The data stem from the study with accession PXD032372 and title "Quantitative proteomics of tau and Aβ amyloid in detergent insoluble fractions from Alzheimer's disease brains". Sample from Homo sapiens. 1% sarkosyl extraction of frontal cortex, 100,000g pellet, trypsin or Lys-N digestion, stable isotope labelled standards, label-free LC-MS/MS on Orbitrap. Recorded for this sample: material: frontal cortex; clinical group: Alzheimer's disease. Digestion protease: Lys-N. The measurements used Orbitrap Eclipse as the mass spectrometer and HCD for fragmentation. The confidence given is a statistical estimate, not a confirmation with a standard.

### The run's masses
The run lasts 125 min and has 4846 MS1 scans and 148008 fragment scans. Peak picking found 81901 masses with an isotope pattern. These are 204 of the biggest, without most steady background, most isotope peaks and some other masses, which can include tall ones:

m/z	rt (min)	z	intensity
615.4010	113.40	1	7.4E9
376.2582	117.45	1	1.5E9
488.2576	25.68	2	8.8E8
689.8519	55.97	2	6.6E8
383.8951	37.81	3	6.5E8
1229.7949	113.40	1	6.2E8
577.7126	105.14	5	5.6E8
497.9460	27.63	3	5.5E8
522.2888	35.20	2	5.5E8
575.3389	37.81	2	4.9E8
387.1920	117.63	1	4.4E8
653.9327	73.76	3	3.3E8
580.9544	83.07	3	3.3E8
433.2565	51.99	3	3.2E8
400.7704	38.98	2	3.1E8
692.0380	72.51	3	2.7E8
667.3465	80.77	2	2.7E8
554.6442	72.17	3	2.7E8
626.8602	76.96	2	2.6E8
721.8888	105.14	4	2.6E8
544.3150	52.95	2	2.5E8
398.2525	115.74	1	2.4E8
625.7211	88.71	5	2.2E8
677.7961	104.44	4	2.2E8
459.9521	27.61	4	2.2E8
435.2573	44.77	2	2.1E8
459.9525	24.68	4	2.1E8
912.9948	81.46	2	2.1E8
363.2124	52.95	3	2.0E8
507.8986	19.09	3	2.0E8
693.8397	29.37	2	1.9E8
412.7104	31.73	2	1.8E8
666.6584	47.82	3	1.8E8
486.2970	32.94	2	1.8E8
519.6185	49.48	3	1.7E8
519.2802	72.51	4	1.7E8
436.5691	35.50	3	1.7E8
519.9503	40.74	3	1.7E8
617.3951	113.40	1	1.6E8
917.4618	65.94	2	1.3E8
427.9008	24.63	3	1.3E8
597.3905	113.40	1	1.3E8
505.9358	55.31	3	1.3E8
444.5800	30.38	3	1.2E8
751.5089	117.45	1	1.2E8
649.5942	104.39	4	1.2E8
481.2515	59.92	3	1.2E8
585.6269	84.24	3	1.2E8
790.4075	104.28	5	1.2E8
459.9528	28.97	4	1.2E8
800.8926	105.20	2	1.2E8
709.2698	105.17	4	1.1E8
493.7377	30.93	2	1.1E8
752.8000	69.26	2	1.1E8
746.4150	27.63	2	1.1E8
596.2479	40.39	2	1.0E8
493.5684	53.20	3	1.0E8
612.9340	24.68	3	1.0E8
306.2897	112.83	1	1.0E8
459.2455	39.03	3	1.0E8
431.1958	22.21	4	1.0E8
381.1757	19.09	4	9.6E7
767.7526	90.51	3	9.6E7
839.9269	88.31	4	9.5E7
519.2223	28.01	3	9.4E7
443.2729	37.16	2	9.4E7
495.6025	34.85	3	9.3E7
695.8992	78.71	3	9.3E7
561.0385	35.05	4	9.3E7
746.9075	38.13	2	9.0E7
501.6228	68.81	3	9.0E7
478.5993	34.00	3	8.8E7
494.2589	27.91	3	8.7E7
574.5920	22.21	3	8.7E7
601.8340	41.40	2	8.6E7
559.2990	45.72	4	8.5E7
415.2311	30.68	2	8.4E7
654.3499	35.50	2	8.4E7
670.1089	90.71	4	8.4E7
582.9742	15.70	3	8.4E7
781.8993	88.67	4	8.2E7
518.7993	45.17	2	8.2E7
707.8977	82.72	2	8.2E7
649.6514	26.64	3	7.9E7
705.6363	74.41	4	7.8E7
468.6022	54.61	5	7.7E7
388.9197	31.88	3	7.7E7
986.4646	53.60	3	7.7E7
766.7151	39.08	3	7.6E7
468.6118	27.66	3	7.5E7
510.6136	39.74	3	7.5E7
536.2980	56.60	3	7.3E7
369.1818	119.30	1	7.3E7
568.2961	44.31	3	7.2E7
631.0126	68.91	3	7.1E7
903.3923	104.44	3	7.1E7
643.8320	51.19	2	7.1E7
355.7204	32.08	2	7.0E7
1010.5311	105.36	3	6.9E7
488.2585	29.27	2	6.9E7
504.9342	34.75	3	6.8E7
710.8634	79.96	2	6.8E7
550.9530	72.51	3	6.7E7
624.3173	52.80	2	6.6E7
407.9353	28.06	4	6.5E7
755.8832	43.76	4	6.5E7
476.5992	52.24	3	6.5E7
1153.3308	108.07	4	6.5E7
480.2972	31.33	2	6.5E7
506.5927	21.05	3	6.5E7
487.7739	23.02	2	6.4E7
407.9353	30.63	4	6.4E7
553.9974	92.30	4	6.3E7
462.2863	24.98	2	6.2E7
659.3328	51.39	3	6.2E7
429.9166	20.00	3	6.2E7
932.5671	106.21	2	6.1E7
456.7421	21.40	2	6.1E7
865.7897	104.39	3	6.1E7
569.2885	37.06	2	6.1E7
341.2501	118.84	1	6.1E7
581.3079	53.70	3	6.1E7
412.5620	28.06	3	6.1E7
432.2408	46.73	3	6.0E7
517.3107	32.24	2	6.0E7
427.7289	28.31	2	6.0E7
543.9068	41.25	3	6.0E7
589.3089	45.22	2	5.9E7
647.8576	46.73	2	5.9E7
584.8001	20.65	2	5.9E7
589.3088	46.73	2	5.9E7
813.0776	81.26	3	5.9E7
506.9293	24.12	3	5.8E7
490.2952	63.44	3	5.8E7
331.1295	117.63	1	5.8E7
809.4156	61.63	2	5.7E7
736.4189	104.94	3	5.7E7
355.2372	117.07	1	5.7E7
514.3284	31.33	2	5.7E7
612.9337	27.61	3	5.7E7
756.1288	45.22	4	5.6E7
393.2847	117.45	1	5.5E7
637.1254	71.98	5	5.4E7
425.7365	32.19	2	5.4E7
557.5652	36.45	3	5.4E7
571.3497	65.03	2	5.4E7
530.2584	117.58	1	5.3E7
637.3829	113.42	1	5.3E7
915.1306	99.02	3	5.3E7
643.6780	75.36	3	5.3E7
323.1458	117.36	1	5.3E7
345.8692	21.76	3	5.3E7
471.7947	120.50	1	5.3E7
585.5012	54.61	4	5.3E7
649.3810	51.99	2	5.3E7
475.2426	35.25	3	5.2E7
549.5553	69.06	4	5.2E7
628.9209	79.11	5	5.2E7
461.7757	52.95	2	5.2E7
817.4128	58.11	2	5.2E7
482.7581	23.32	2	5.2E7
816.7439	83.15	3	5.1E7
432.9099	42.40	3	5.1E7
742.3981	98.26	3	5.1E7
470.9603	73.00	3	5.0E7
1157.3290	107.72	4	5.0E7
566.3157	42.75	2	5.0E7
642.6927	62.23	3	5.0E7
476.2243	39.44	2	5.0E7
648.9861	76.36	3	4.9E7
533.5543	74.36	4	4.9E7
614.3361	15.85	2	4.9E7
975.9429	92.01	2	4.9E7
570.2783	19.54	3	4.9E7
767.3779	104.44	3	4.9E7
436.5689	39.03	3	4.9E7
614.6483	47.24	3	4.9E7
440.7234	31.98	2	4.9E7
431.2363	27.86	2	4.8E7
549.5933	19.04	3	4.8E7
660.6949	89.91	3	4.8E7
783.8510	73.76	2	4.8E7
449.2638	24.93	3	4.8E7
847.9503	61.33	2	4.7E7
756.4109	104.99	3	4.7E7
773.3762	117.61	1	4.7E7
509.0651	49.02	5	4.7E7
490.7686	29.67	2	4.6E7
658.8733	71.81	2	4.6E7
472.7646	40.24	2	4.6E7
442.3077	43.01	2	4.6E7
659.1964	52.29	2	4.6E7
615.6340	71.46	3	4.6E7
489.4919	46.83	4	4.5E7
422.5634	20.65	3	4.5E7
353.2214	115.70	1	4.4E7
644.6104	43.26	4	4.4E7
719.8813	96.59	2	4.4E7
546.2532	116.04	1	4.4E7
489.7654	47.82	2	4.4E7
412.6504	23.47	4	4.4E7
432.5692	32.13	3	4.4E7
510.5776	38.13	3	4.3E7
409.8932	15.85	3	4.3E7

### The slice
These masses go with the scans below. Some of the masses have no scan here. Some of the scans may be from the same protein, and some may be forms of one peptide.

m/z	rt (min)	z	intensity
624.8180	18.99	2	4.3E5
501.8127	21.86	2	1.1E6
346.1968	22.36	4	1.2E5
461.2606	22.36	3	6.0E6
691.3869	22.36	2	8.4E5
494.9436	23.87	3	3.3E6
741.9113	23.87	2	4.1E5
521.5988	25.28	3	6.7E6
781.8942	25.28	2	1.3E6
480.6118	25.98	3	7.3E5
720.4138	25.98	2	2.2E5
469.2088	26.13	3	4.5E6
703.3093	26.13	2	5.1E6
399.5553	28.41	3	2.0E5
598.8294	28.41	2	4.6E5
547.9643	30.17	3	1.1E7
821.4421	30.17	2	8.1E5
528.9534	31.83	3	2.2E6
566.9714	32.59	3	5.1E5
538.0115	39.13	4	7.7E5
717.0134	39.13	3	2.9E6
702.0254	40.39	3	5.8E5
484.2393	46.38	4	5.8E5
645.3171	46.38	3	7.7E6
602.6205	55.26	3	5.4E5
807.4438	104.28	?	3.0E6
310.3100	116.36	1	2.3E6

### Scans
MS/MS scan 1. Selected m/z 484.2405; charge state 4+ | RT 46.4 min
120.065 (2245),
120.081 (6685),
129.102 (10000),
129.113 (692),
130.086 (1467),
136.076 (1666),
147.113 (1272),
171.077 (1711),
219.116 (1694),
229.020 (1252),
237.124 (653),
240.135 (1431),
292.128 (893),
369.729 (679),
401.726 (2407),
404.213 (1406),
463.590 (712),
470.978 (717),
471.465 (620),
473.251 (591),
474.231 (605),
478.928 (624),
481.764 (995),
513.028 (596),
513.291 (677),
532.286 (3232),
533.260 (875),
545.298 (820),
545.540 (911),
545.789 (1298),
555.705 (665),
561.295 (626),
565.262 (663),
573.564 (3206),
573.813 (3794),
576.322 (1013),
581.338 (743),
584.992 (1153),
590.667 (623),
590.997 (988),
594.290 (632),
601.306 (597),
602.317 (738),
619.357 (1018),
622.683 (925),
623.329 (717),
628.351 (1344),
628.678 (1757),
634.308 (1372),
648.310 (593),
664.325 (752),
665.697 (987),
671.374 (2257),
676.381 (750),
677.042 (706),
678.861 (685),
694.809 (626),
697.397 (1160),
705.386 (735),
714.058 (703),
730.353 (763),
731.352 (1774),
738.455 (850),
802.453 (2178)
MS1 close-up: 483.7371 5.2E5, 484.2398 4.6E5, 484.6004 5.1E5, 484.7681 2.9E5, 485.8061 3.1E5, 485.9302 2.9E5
Likeliest peptide: KVEEHEETFEEKLVST - 60%; or none of these - 40%
Ion assignments: y1 120.065, imm. F 120.081, b9^2+ 565.262, y6 676.381

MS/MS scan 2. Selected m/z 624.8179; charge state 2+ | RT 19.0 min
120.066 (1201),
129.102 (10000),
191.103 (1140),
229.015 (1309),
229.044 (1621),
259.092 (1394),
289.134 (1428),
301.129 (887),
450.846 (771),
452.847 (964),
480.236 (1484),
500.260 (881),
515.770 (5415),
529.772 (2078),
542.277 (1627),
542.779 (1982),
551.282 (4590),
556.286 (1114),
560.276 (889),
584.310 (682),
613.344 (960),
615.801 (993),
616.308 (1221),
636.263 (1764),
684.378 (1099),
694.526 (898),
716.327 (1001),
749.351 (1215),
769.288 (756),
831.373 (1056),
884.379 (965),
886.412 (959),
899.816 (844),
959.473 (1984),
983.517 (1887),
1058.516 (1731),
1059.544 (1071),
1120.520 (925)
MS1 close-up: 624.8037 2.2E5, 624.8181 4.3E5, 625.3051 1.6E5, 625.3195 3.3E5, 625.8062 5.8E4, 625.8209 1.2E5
Likeliest peptide: KVEEKSEEVAT - 90%
Ion assignments: y1 120.066, y2 191.103, b8^2+ 480.236, b9^2+ 529.772, b10-H2O^2+ 556.286, precursor-NH3^2+ 616.308, b8 959.473, b9 1058.516, y10 1120.520

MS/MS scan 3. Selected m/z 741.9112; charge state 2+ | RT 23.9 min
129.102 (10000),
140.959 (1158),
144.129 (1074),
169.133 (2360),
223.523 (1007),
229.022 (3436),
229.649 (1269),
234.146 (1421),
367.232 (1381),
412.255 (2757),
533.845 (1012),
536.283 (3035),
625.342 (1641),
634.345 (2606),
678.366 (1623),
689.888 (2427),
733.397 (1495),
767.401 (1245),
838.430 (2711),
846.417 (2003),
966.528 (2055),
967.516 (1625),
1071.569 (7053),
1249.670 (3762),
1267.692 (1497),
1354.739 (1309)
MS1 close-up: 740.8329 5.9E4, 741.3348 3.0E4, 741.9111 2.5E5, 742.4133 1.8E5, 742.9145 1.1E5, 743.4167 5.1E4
Likeliest peptide: KSPVPKSPVEEAKS - 90%
Ion assignments: y2 234.146, b4 412.255, y10^2+ 536.283, b12^2+ 625.342, y12^2+ 634.345, precursor-NH3^2+ 733.397, y8 846.417, y10 1071.569, b12 1249.670, y12 1267.692, y13 1354.739

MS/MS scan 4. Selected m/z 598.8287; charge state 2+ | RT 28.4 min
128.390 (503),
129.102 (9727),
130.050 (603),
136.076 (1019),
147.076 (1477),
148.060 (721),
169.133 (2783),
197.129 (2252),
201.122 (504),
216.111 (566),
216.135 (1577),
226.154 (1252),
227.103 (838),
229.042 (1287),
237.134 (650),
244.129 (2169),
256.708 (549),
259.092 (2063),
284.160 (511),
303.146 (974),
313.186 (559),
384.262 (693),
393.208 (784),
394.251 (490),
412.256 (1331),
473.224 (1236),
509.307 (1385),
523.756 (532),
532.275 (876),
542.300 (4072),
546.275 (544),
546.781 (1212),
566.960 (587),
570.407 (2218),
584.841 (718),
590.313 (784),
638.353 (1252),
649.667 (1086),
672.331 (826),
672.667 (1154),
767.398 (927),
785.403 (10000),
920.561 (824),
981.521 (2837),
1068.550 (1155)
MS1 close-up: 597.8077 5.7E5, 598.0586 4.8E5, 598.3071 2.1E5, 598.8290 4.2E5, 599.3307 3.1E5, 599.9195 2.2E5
Relative to scan 3, the neutral mass is about 286.16 Da lighter. Recurring here: scan 3's b4. Moved by the same mass, divided by the ion's charge: that scan's y10 to 785.403 (y7 here), y10^2+ to 393.208 (y7^2+ here), y12 to 981.521 (y9 here), y13 to 1068.550 (y10 here).
Likeliest peptide: KSPVPKSPVEE - 99%
Ion assignments: y1-H2O 130.050, y1 148.060, b2 216.135, y2-H2O 259.092, SPV internal 284.160, b3 313.186, a4 384.262, y7^2+ 393.208, b4-H2O 394.251, b4 412.256, y4 473.224, b5 509.307, precursor-NH3^2+ 590.313, PKSPVE internal 638.353, y7-H2O 767.398, y7 785.403, b9 920.561, y9 981.521, y10 1068.550

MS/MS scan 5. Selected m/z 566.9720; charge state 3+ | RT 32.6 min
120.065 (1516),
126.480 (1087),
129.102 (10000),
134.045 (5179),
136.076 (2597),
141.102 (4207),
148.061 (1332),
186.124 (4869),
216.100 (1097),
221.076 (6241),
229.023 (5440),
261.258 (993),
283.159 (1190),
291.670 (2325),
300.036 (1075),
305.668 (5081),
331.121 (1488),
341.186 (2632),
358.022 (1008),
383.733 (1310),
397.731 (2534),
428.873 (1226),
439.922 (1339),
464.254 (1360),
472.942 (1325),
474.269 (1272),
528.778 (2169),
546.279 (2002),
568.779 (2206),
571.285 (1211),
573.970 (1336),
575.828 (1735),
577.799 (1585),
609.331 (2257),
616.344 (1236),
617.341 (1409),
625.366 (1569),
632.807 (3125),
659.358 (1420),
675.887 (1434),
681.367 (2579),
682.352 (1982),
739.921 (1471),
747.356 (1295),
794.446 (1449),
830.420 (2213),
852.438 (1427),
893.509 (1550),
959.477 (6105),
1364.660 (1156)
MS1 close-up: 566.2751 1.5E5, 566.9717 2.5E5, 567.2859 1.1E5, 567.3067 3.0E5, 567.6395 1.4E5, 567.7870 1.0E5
Likeliest peptide: KVTSH[Carbamidomethyl]AIVKEVTQSD - 35%; or [Carbamidomethyl]-KVTSHAIVKEVTQSD - 30%; or K[Carbamidomethyl]VTSHAIVKEVTQSD - 20%; or none of these - 15%
Localization is not certain.
Ion assignments, taking the likeliest candidate: y1 134.045, y2 221.076, b5^2+ 305.668, y3-H2O 331.121, b6^2+ 341.186, b7^2+ 397.731, b10^2+ 575.828, b11^2+ 625.366, b12^2+ 675.887, b6 681.367, b13^2+ 739.921, b7 794.446, b8 893.509

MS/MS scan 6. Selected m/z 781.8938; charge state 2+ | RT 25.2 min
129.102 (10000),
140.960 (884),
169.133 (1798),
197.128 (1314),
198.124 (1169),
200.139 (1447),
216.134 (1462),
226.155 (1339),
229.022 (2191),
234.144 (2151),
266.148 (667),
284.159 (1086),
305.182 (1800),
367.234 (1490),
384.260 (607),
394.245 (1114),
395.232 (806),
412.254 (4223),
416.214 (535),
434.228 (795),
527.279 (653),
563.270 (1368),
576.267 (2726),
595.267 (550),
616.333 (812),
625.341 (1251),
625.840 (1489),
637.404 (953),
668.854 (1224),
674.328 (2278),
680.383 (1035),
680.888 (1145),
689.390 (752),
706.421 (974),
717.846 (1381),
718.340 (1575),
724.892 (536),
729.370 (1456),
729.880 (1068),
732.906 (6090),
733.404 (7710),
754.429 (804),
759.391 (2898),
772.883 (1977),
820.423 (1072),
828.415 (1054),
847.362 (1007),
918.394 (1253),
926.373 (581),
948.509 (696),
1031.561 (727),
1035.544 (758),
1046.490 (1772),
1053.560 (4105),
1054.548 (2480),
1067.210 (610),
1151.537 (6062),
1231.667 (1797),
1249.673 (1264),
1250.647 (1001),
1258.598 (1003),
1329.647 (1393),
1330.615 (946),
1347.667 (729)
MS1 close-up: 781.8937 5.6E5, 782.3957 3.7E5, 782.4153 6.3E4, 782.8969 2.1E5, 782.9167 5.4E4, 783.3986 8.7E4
Against scan 3, this peptide measures about 79.97 Da heavier. Recurring here: that scan's b4 and y2. Shifted by that mass, divided by the ion's charge: that scan's b12 to 1329.647, y8 to 926.373, y10 to 1151.537, y10^2+ to 576.267, y12 to 1347.667.
Likeliest peptide: KSPVPKS[Phospho]PVEEAKS - 99%
Ion assignments: PV-CO internal 169.133, PV internal 197.128, b2-H2O 198.124, AK internal 200.139, b2 216.134, PK internal 226.155, y2 234.144, SPV-H2O internal 266.148, SPV internal 284.159, y3 305.182, a4 384.260, b4-H2O 394.245, b4-NH3 395.232, b4 412.254, y4-H2O 416.214, y4 434.228, y10-H3PO4^2+ 527.279, y5 563.270, y10^2+ 576.267, b12-H3PO4^2+ 616.333, y12-H3PO4^2+ 625.341, y12-H3PO4^2+ isotope 625.840, b6 637.404, y13-H3PO4^2+ 668.854, y12^2+ 674.328, b13-H3PO4^2+ 680.383, b13-H3PO4^2+ isotope 680.888, b7-H3PO4 706.421, y13^2+ 717.846, b13^2+ 729.370, precursor-H3PO4^2+ 732.906, precursor-H3PO4^2+ isotope 733.404, y7 759.391, precursor-H2O^2+ 772.883, y8-H3PO4 828.415, y8 926.373, y10-H3PO4 1053.560, y10 1151.537, b12-H3PO4 1231.667, y12-H3PO4 1249.673, b11 1258.598, b12 1329.647, y12-NH3 1330.615, y12 1347.667

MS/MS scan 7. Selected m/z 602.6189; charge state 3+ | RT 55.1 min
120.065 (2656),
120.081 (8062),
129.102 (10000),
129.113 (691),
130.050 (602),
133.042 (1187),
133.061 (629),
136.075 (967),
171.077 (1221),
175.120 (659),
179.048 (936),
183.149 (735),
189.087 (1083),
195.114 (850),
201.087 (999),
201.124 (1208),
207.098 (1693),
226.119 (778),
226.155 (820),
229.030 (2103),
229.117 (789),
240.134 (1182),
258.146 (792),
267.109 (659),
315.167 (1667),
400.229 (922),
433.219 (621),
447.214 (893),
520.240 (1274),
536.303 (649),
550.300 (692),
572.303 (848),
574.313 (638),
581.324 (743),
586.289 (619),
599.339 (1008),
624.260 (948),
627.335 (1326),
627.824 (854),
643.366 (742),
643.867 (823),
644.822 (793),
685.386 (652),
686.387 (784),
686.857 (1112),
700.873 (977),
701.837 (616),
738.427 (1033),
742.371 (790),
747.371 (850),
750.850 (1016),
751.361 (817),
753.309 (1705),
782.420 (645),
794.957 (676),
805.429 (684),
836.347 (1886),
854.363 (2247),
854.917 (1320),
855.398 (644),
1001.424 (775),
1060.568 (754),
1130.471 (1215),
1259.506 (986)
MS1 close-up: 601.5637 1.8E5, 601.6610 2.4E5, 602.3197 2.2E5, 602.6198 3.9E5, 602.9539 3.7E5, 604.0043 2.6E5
Likeliest peptide: VEEHEETFEEKLVST - 99%
Ion assignments: y1 120.065, imm. F 120.081, y2-H2O 189.087, a2 201.124, y2 207.098, b2 229.117, b5 624.260, b12^2+ 750.850, b6 753.309, y7 805.429, b7-H2O 836.347, b7 854.363, b8 1001.424, b9 1130.471, b10 1259.506

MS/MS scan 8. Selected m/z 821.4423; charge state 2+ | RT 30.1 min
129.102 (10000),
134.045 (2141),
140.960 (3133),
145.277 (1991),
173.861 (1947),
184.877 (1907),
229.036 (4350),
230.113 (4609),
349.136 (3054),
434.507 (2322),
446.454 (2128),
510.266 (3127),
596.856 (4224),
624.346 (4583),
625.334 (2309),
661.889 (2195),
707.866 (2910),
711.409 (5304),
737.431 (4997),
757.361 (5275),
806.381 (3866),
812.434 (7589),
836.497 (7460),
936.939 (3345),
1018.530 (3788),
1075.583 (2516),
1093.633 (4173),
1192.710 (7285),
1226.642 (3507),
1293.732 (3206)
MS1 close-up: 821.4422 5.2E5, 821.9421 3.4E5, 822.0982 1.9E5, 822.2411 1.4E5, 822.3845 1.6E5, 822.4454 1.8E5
Likeliest peptide: KVTSHAIVKEVTQSD - 99%
Ion assignments: y1 134.045, TQ internal 230.113, y3 349.136, b11^2+ 596.856, b6 624.346, y13^2+ 707.866, b13^2+ 711.409, b7 737.431, y7 806.381, precursor-H2O^2+ 812.434, b8 836.497, y9 1018.530, b10 1093.633, b11 1192.710, y11 1226.642, b12 1293.732

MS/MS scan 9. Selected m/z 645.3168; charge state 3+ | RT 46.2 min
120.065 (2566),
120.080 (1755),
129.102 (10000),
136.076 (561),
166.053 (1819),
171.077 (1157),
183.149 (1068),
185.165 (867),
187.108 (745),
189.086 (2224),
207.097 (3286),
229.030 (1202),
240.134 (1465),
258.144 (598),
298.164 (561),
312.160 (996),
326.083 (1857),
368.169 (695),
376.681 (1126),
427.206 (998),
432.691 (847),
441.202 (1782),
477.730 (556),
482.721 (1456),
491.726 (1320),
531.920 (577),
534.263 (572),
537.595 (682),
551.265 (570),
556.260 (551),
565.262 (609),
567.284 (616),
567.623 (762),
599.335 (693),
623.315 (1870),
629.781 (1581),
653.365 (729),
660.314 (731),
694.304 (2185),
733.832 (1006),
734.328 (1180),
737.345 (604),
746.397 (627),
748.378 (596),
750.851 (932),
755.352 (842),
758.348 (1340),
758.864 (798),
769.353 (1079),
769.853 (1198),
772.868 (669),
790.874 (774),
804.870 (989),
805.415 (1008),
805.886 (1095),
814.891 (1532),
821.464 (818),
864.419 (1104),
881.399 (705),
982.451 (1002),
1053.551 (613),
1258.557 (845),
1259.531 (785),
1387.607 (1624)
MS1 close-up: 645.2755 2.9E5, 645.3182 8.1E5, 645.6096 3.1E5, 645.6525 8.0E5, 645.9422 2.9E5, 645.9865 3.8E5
Against scan 7, this peptide measures about 128.09 Da heavier. Recurring here: scan 7's y1 and y2. Moved by the same mass, divided by the ion's charge: scan 7's b6 to 881.399 (b7 here), b7 to 982.451 (b8 here), b9 to 1258.557 (b10 here), b10 to 1387.607 (b11 here), b12^2+ to 814.891 (b13^2+ here).
Likeliest peptide: KVEEHEETFEEKLVST - 98%
Ion assignments: y1 120.065, imm. F 120.080, VS internal 187.108, y2-H2O 189.086, y2 207.097, EK-H2O internal 240.134, EK internal 258.144, b5^2+ 312.160, b6-NH3^2+ 368.169, b6^2+ 376.681, b7-NH3^2+ 432.691, b7^2+ 441.202, b8-H2O^2+ 482.721, b8^2+ 491.726, b9-H2O^2+ 556.260, b9^2+ 565.262, b5 623.315, b10^2+ 629.781, b11^2+ 694.304, b12^2+ 758.348, b13-H2O^2+ 805.886, b13^2+ 814.891, b14^2+ 864.419, b7 881.399, b8 982.451, y9 1053.551, b10 1258.557, b11 1387.607

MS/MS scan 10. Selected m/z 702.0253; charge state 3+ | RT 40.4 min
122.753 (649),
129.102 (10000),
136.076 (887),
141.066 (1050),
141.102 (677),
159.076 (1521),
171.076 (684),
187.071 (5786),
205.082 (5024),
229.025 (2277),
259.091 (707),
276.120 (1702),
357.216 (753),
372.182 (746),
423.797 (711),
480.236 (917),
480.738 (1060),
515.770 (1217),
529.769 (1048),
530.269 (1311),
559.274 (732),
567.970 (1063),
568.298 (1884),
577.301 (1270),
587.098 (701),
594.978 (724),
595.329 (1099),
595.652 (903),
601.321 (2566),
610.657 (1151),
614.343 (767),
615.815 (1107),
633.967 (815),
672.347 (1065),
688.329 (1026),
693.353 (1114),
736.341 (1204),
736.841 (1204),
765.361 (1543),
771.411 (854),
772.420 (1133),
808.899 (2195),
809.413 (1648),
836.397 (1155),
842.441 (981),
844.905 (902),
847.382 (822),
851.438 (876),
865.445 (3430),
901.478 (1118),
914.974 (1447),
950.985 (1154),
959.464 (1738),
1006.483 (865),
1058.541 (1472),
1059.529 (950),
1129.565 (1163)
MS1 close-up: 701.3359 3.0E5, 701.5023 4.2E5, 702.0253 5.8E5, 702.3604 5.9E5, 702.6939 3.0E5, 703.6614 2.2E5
Relative to scan 2, the neutral mass is about 855.43 Da heavier. Recurring here: that scan's b8, b8^2+ and b9^2+.
Likeliest peptide: KVEEKSEEVATKEELVADA - 99%
Ion assignments: y2-H2O 187.071, y2 205.082, y3 276.120, b3 357.216, b8^2+ 480.236, b8^2+ isotope 480.738, b9^2+ 529.769, b9^2+ isotope 530.269, b5 614.343, b11^2+ 615.815, y13-H2O^2+ 693.353, b14^2+ 808.899, b15^2+ 865.445, b16^2+ 914.974, b8 959.464, b9 1058.541, b10 1129.565

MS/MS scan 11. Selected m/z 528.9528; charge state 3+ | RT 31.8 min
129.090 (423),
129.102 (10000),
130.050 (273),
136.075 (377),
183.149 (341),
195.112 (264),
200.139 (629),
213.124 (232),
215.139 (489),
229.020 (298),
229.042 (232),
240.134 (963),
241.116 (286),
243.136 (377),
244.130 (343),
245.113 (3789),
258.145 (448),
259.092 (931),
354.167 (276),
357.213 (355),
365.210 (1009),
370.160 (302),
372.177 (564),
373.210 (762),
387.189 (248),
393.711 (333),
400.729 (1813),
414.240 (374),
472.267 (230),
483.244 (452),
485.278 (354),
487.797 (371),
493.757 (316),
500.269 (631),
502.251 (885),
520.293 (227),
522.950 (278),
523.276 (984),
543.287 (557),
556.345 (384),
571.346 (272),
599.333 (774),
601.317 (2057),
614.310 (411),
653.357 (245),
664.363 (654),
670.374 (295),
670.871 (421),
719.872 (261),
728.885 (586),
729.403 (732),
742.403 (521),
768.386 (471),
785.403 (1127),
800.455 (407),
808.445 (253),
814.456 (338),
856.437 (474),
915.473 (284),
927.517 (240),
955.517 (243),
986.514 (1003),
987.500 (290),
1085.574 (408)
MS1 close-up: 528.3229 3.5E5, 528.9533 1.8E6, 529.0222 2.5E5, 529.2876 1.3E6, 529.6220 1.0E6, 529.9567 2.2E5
Likeliest peptide: KEELVADAKVEKPE - 99%
Ion assignments: y1-H2O 130.050, AK internal 200.139, b2-H2O 240.134, b2-NH3 241.116, y2 245.113, b2 258.145, EE internal 259.092, EEL-H2O internal 354.167, KVE internal 357.213, y6^2+ 365.210, b3-NH3 370.160, EEL internal 372.177, y3 373.210, b3 387.189, y7^2+ 400.729, b4-NH3 483.244, y9^2+ 493.757, b4 500.269, y4 502.251, precursor-H2O^3+ 522.950, precursor-NH3^3+ 523.276, y10^2+ 543.287, a5 571.346, b5 599.333, y5 601.317, b6-NH3 653.357, y12^2+ 664.363, b6 670.374, b12^2+ 670.871, y13-H2O^2+ 719.872, y13^2+ 728.885, y6 729.403, b7-NH3 768.386, b7 785.403, y7 800.455, b8 856.437, y8 915.473, y9 986.514, y10 1085.574

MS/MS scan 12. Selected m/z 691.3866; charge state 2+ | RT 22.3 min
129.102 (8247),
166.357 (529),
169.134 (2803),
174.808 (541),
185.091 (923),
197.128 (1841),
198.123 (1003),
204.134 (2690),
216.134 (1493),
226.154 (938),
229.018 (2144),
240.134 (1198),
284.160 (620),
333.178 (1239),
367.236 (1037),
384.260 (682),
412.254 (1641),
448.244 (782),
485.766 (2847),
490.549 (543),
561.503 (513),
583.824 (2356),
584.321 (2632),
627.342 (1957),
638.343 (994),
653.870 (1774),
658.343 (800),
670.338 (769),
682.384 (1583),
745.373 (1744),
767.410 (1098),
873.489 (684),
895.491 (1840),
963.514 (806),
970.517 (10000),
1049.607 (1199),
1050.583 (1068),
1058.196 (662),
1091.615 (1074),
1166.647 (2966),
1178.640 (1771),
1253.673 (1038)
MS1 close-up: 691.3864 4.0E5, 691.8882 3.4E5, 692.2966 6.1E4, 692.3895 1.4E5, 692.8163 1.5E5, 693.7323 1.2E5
Compared with scan 4, this peptide measures about 185.12 Da heavier. Shared peaks include that scan's b2 and b4. Shifted by that mass, divided by the ion's charge: that scan's y1 to 333.178 (y3 here), y4 to 658.343 (y6 here), y7 to 970.517 (y9 here), y7^2+ to 485.766 (y9^2+ here), y9 to 1166.647 (y11 here).
Likeliest peptide: KSPVPKSPVEEKG - 99%
Ion assignments: PV-CO internal 169.134, SP internal 185.091, PV internal 197.128, b2-H2O 198.123, y2 204.134, b2 216.134, PK internal 226.154, SPV internal 284.160, y3 333.178, a4 384.260, b4 412.254, y9^2+ 485.766, y11^2+ 583.824, y11^2+ isotope 584.321, y12^2+ 627.342, b12^2+ 653.870, y6 658.343, precursor-H2O^2+ 682.384, y7 745.373, y9 970.517, b10 1049.607, y11 1166.647, b11 1178.640, y12 1253.673

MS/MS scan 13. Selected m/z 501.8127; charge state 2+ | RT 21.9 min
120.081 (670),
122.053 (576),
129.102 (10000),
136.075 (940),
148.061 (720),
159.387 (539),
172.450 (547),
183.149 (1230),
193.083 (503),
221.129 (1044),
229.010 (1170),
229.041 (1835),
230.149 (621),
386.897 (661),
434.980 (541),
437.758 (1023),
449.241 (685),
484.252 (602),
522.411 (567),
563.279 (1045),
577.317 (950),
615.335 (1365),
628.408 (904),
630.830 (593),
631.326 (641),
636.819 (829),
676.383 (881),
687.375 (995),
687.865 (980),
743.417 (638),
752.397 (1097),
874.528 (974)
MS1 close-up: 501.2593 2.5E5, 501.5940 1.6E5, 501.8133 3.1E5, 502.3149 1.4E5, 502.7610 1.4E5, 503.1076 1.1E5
Likeliest peptide: KVVVTKTVE - 90%
Ion assignments: y1 148.061, y8^2+ 437.758, y5 577.317, y6 676.383, y8 874.528

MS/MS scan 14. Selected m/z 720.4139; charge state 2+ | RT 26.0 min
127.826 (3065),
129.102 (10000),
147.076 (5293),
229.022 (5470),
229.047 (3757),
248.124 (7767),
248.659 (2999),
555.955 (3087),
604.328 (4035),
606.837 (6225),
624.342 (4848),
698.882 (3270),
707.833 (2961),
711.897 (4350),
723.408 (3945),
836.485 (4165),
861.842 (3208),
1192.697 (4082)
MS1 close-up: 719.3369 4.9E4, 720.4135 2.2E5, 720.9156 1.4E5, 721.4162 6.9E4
Relative to scan 8, the neutral mass is about 202.06 Da lighter. Recurring here: that scan's b6, b8 and b11. Shifted by that mass, divided by the ion's charge: scan 8's y3 to 147.076 (y1 here), y7 to 604.328 (y5 here), y13^2+ to 606.837 (y11^2+ here).
Likeliest peptide: KVTSHAIVKEVTQ - 90%
Ion assignments: y1 147.076, y2 248.124, y5 604.328, y11^2+ 606.837, b6 624.342, precursor-NH3^2+ 711.897, b8 836.485, b11 1192.697

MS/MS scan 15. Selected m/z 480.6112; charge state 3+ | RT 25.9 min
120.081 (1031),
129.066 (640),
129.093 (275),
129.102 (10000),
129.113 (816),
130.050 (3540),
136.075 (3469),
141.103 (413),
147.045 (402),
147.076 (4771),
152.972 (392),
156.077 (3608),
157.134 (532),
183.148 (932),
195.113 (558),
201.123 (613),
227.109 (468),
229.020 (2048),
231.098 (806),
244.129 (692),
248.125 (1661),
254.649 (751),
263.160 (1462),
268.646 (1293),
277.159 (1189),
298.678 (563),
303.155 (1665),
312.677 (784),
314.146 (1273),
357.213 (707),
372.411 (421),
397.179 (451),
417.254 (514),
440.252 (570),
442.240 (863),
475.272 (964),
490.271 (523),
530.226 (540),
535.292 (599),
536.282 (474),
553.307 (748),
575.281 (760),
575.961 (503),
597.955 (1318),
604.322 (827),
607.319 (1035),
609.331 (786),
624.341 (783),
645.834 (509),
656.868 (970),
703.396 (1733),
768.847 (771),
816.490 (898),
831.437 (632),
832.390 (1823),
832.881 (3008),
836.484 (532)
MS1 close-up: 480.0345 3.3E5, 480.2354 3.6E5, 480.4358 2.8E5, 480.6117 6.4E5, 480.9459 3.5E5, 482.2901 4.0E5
The same neutral mass as scan 14, in a different charge state and at about the same time. Shared peaks include that scan's b6, b8, y1, y2 and y5.
Likeliest peptide: KVTSHAIVKEVTQ - 99%
Ion assignments: y1-H2O 129.066, y1-NH3 130.050, y1 147.076, y2-NH3 231.098, y2 248.125, b5-NH3^2+ 268.646, b5^2+ 277.159, b6^2+ 312.677, VKE internal 357.213, TSHA internal 397.179, b5-H2O 535.292, b5-NH3 536.282, b5 553.307, y5 604.322, b6-NH3 607.319, b6 624.341, y6 703.396, y7 816.490, b8 836.484

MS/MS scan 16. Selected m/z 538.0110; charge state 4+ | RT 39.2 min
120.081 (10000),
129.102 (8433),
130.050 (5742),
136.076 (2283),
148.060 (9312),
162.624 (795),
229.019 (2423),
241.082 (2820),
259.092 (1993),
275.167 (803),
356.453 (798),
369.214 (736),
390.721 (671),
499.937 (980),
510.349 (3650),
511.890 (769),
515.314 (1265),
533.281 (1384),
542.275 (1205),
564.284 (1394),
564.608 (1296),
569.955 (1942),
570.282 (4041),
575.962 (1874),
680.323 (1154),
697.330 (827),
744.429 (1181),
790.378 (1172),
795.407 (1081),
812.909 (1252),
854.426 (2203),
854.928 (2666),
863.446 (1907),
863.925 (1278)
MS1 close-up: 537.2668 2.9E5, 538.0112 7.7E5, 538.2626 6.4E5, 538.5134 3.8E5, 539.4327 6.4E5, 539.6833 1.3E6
Likeliest peptide: KSVTVTQKVEEHEETFEE - 90%
Ion assignments: imm. F 120.081, y1-H2O 130.050, y1 148.060, y2-H2O 259.092, y12^3+ 511.890, b5 515.314, b14^3+ 542.275, b15^3+ 575.962, b7 744.429, b14^2+ 812.909, b15-H2O^2+ 854.426, b15-NH3^2+ 854.928, b15^2+ 863.446

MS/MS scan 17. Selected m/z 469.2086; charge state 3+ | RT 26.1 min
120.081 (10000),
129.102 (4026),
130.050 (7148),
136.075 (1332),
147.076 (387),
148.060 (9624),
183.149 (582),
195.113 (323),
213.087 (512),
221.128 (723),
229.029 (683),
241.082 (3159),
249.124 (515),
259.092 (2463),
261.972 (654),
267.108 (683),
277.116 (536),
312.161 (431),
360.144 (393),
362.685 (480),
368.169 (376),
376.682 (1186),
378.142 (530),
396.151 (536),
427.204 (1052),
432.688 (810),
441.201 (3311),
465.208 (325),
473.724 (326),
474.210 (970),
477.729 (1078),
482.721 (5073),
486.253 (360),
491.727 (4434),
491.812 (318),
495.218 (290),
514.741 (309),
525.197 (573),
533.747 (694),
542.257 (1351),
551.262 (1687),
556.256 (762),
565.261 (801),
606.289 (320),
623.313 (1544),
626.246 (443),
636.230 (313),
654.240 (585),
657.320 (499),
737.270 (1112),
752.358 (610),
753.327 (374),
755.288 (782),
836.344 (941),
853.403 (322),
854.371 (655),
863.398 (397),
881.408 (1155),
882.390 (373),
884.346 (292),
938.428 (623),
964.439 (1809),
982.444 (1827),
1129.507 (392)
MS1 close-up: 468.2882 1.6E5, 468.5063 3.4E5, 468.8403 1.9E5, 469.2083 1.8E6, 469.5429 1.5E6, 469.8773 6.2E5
Against scan 9, this peptide measures about 528.32 Da lighter. The peaks in common include scan 9's b5, b5^2+, b6^2+, b7, b7^2+, b8, b8^2+ and b9^2+.
Likeliest peptide: KVEEHEETFEE - 99%
Ion assignments: imm. F 120.081, y1-H2O 130.050, y1 148.060, TF-CO internal 221.128, TF internal 249.124, y2-H2O 259.092, EH internal 267.108, FE internal 277.116, b5^2+ 312.161, b6-NH3^2+ 368.169, b6^2+ 376.682, EEH-H2O internal 378.142, EEH internal 396.151, b7-NH3^2+ 432.688, b7^2+ 441.201, b8-H2O^2+ 482.721, b4 486.253, b8^2+ 491.727, VEEH internal 495.218, EEHE internal 525.197, b9-H2O^2+ 556.256, b9^2+ 565.261, b5-NH3 606.289, b5 623.313, b6 752.358, a7 853.403, b7-H2O 863.398, b7 881.408, b8-H2O 964.439, b8 982.444, b9 1129.507

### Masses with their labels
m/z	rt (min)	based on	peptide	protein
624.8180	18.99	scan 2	KVEEKSEEVAT	NEFM
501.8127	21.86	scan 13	KVVVTKTVE	NEFM
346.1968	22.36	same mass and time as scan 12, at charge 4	KSPVPKSPVEEKG	NEFM
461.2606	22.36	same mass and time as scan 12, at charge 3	KSPVPKSPVEEKG	NEFM
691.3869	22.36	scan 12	KSPVPKSPVEEKG	NEFM
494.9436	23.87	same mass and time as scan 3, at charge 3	KSPVPKSPVEEAKS	NEFM
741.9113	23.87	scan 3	KSPVPKSPVEEAKS	NEFM
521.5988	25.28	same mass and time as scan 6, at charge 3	KSPVPKS[Phospho]PVEEAKS	NEFM
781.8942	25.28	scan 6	KSPVPKS[Phospho]PVEEAKS	NEFM
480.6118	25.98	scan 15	KVTSHAIVKEVTQ	NEFM
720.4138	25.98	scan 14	KVTSHAIVKEVTQ	NEFM
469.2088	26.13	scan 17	KVEEHEETFEE	NEFM
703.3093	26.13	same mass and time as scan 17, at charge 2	KVEEHEETFEE	NEFM
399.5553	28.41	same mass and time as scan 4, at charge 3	KSPVPKSPVEE	NEFM
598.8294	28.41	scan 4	KSPVPKSPVEE	NEFM
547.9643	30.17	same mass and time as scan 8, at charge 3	KVTSHAIVKEVTQSD	NEFM
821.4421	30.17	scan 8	KVTSHAIVKEVTQSD	NEFM
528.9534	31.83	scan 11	KEELVADAKVEKPE	NEFM
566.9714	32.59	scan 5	KVTSH[Carbamidomethyl]AIVKEVTQSD (site uncertain)	NEFM
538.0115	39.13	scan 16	KSVTVTQKVEEHEETFEE	NEFM
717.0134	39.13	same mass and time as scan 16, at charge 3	KSVTVTQKVEEHEETFEE	NEFM
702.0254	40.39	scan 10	KVEEKSEEVATKEELVADA	NEFM
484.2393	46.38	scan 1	KVEEHEETFEEKLVST (uncertain)	NEFM, if the peptide is right
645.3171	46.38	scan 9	KVEEHEETFEEKLVST	NEFM
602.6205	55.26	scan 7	VEEHEETFEEKLVST	NEFM
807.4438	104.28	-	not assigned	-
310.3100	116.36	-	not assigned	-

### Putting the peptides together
- Scans 2, 3, 4, 5, 6, 7, 8, 9, 10, 11, 12, 13, 14, 15, 16 and 17: 13 peptides of Neurofilament medium polypeptide (NEFM, P07197). These scans cover residues 587-611, 614-626, 679-692, 851-859, 875-897 and 902-916 of its 916 residues. Scan 1 may belong here too.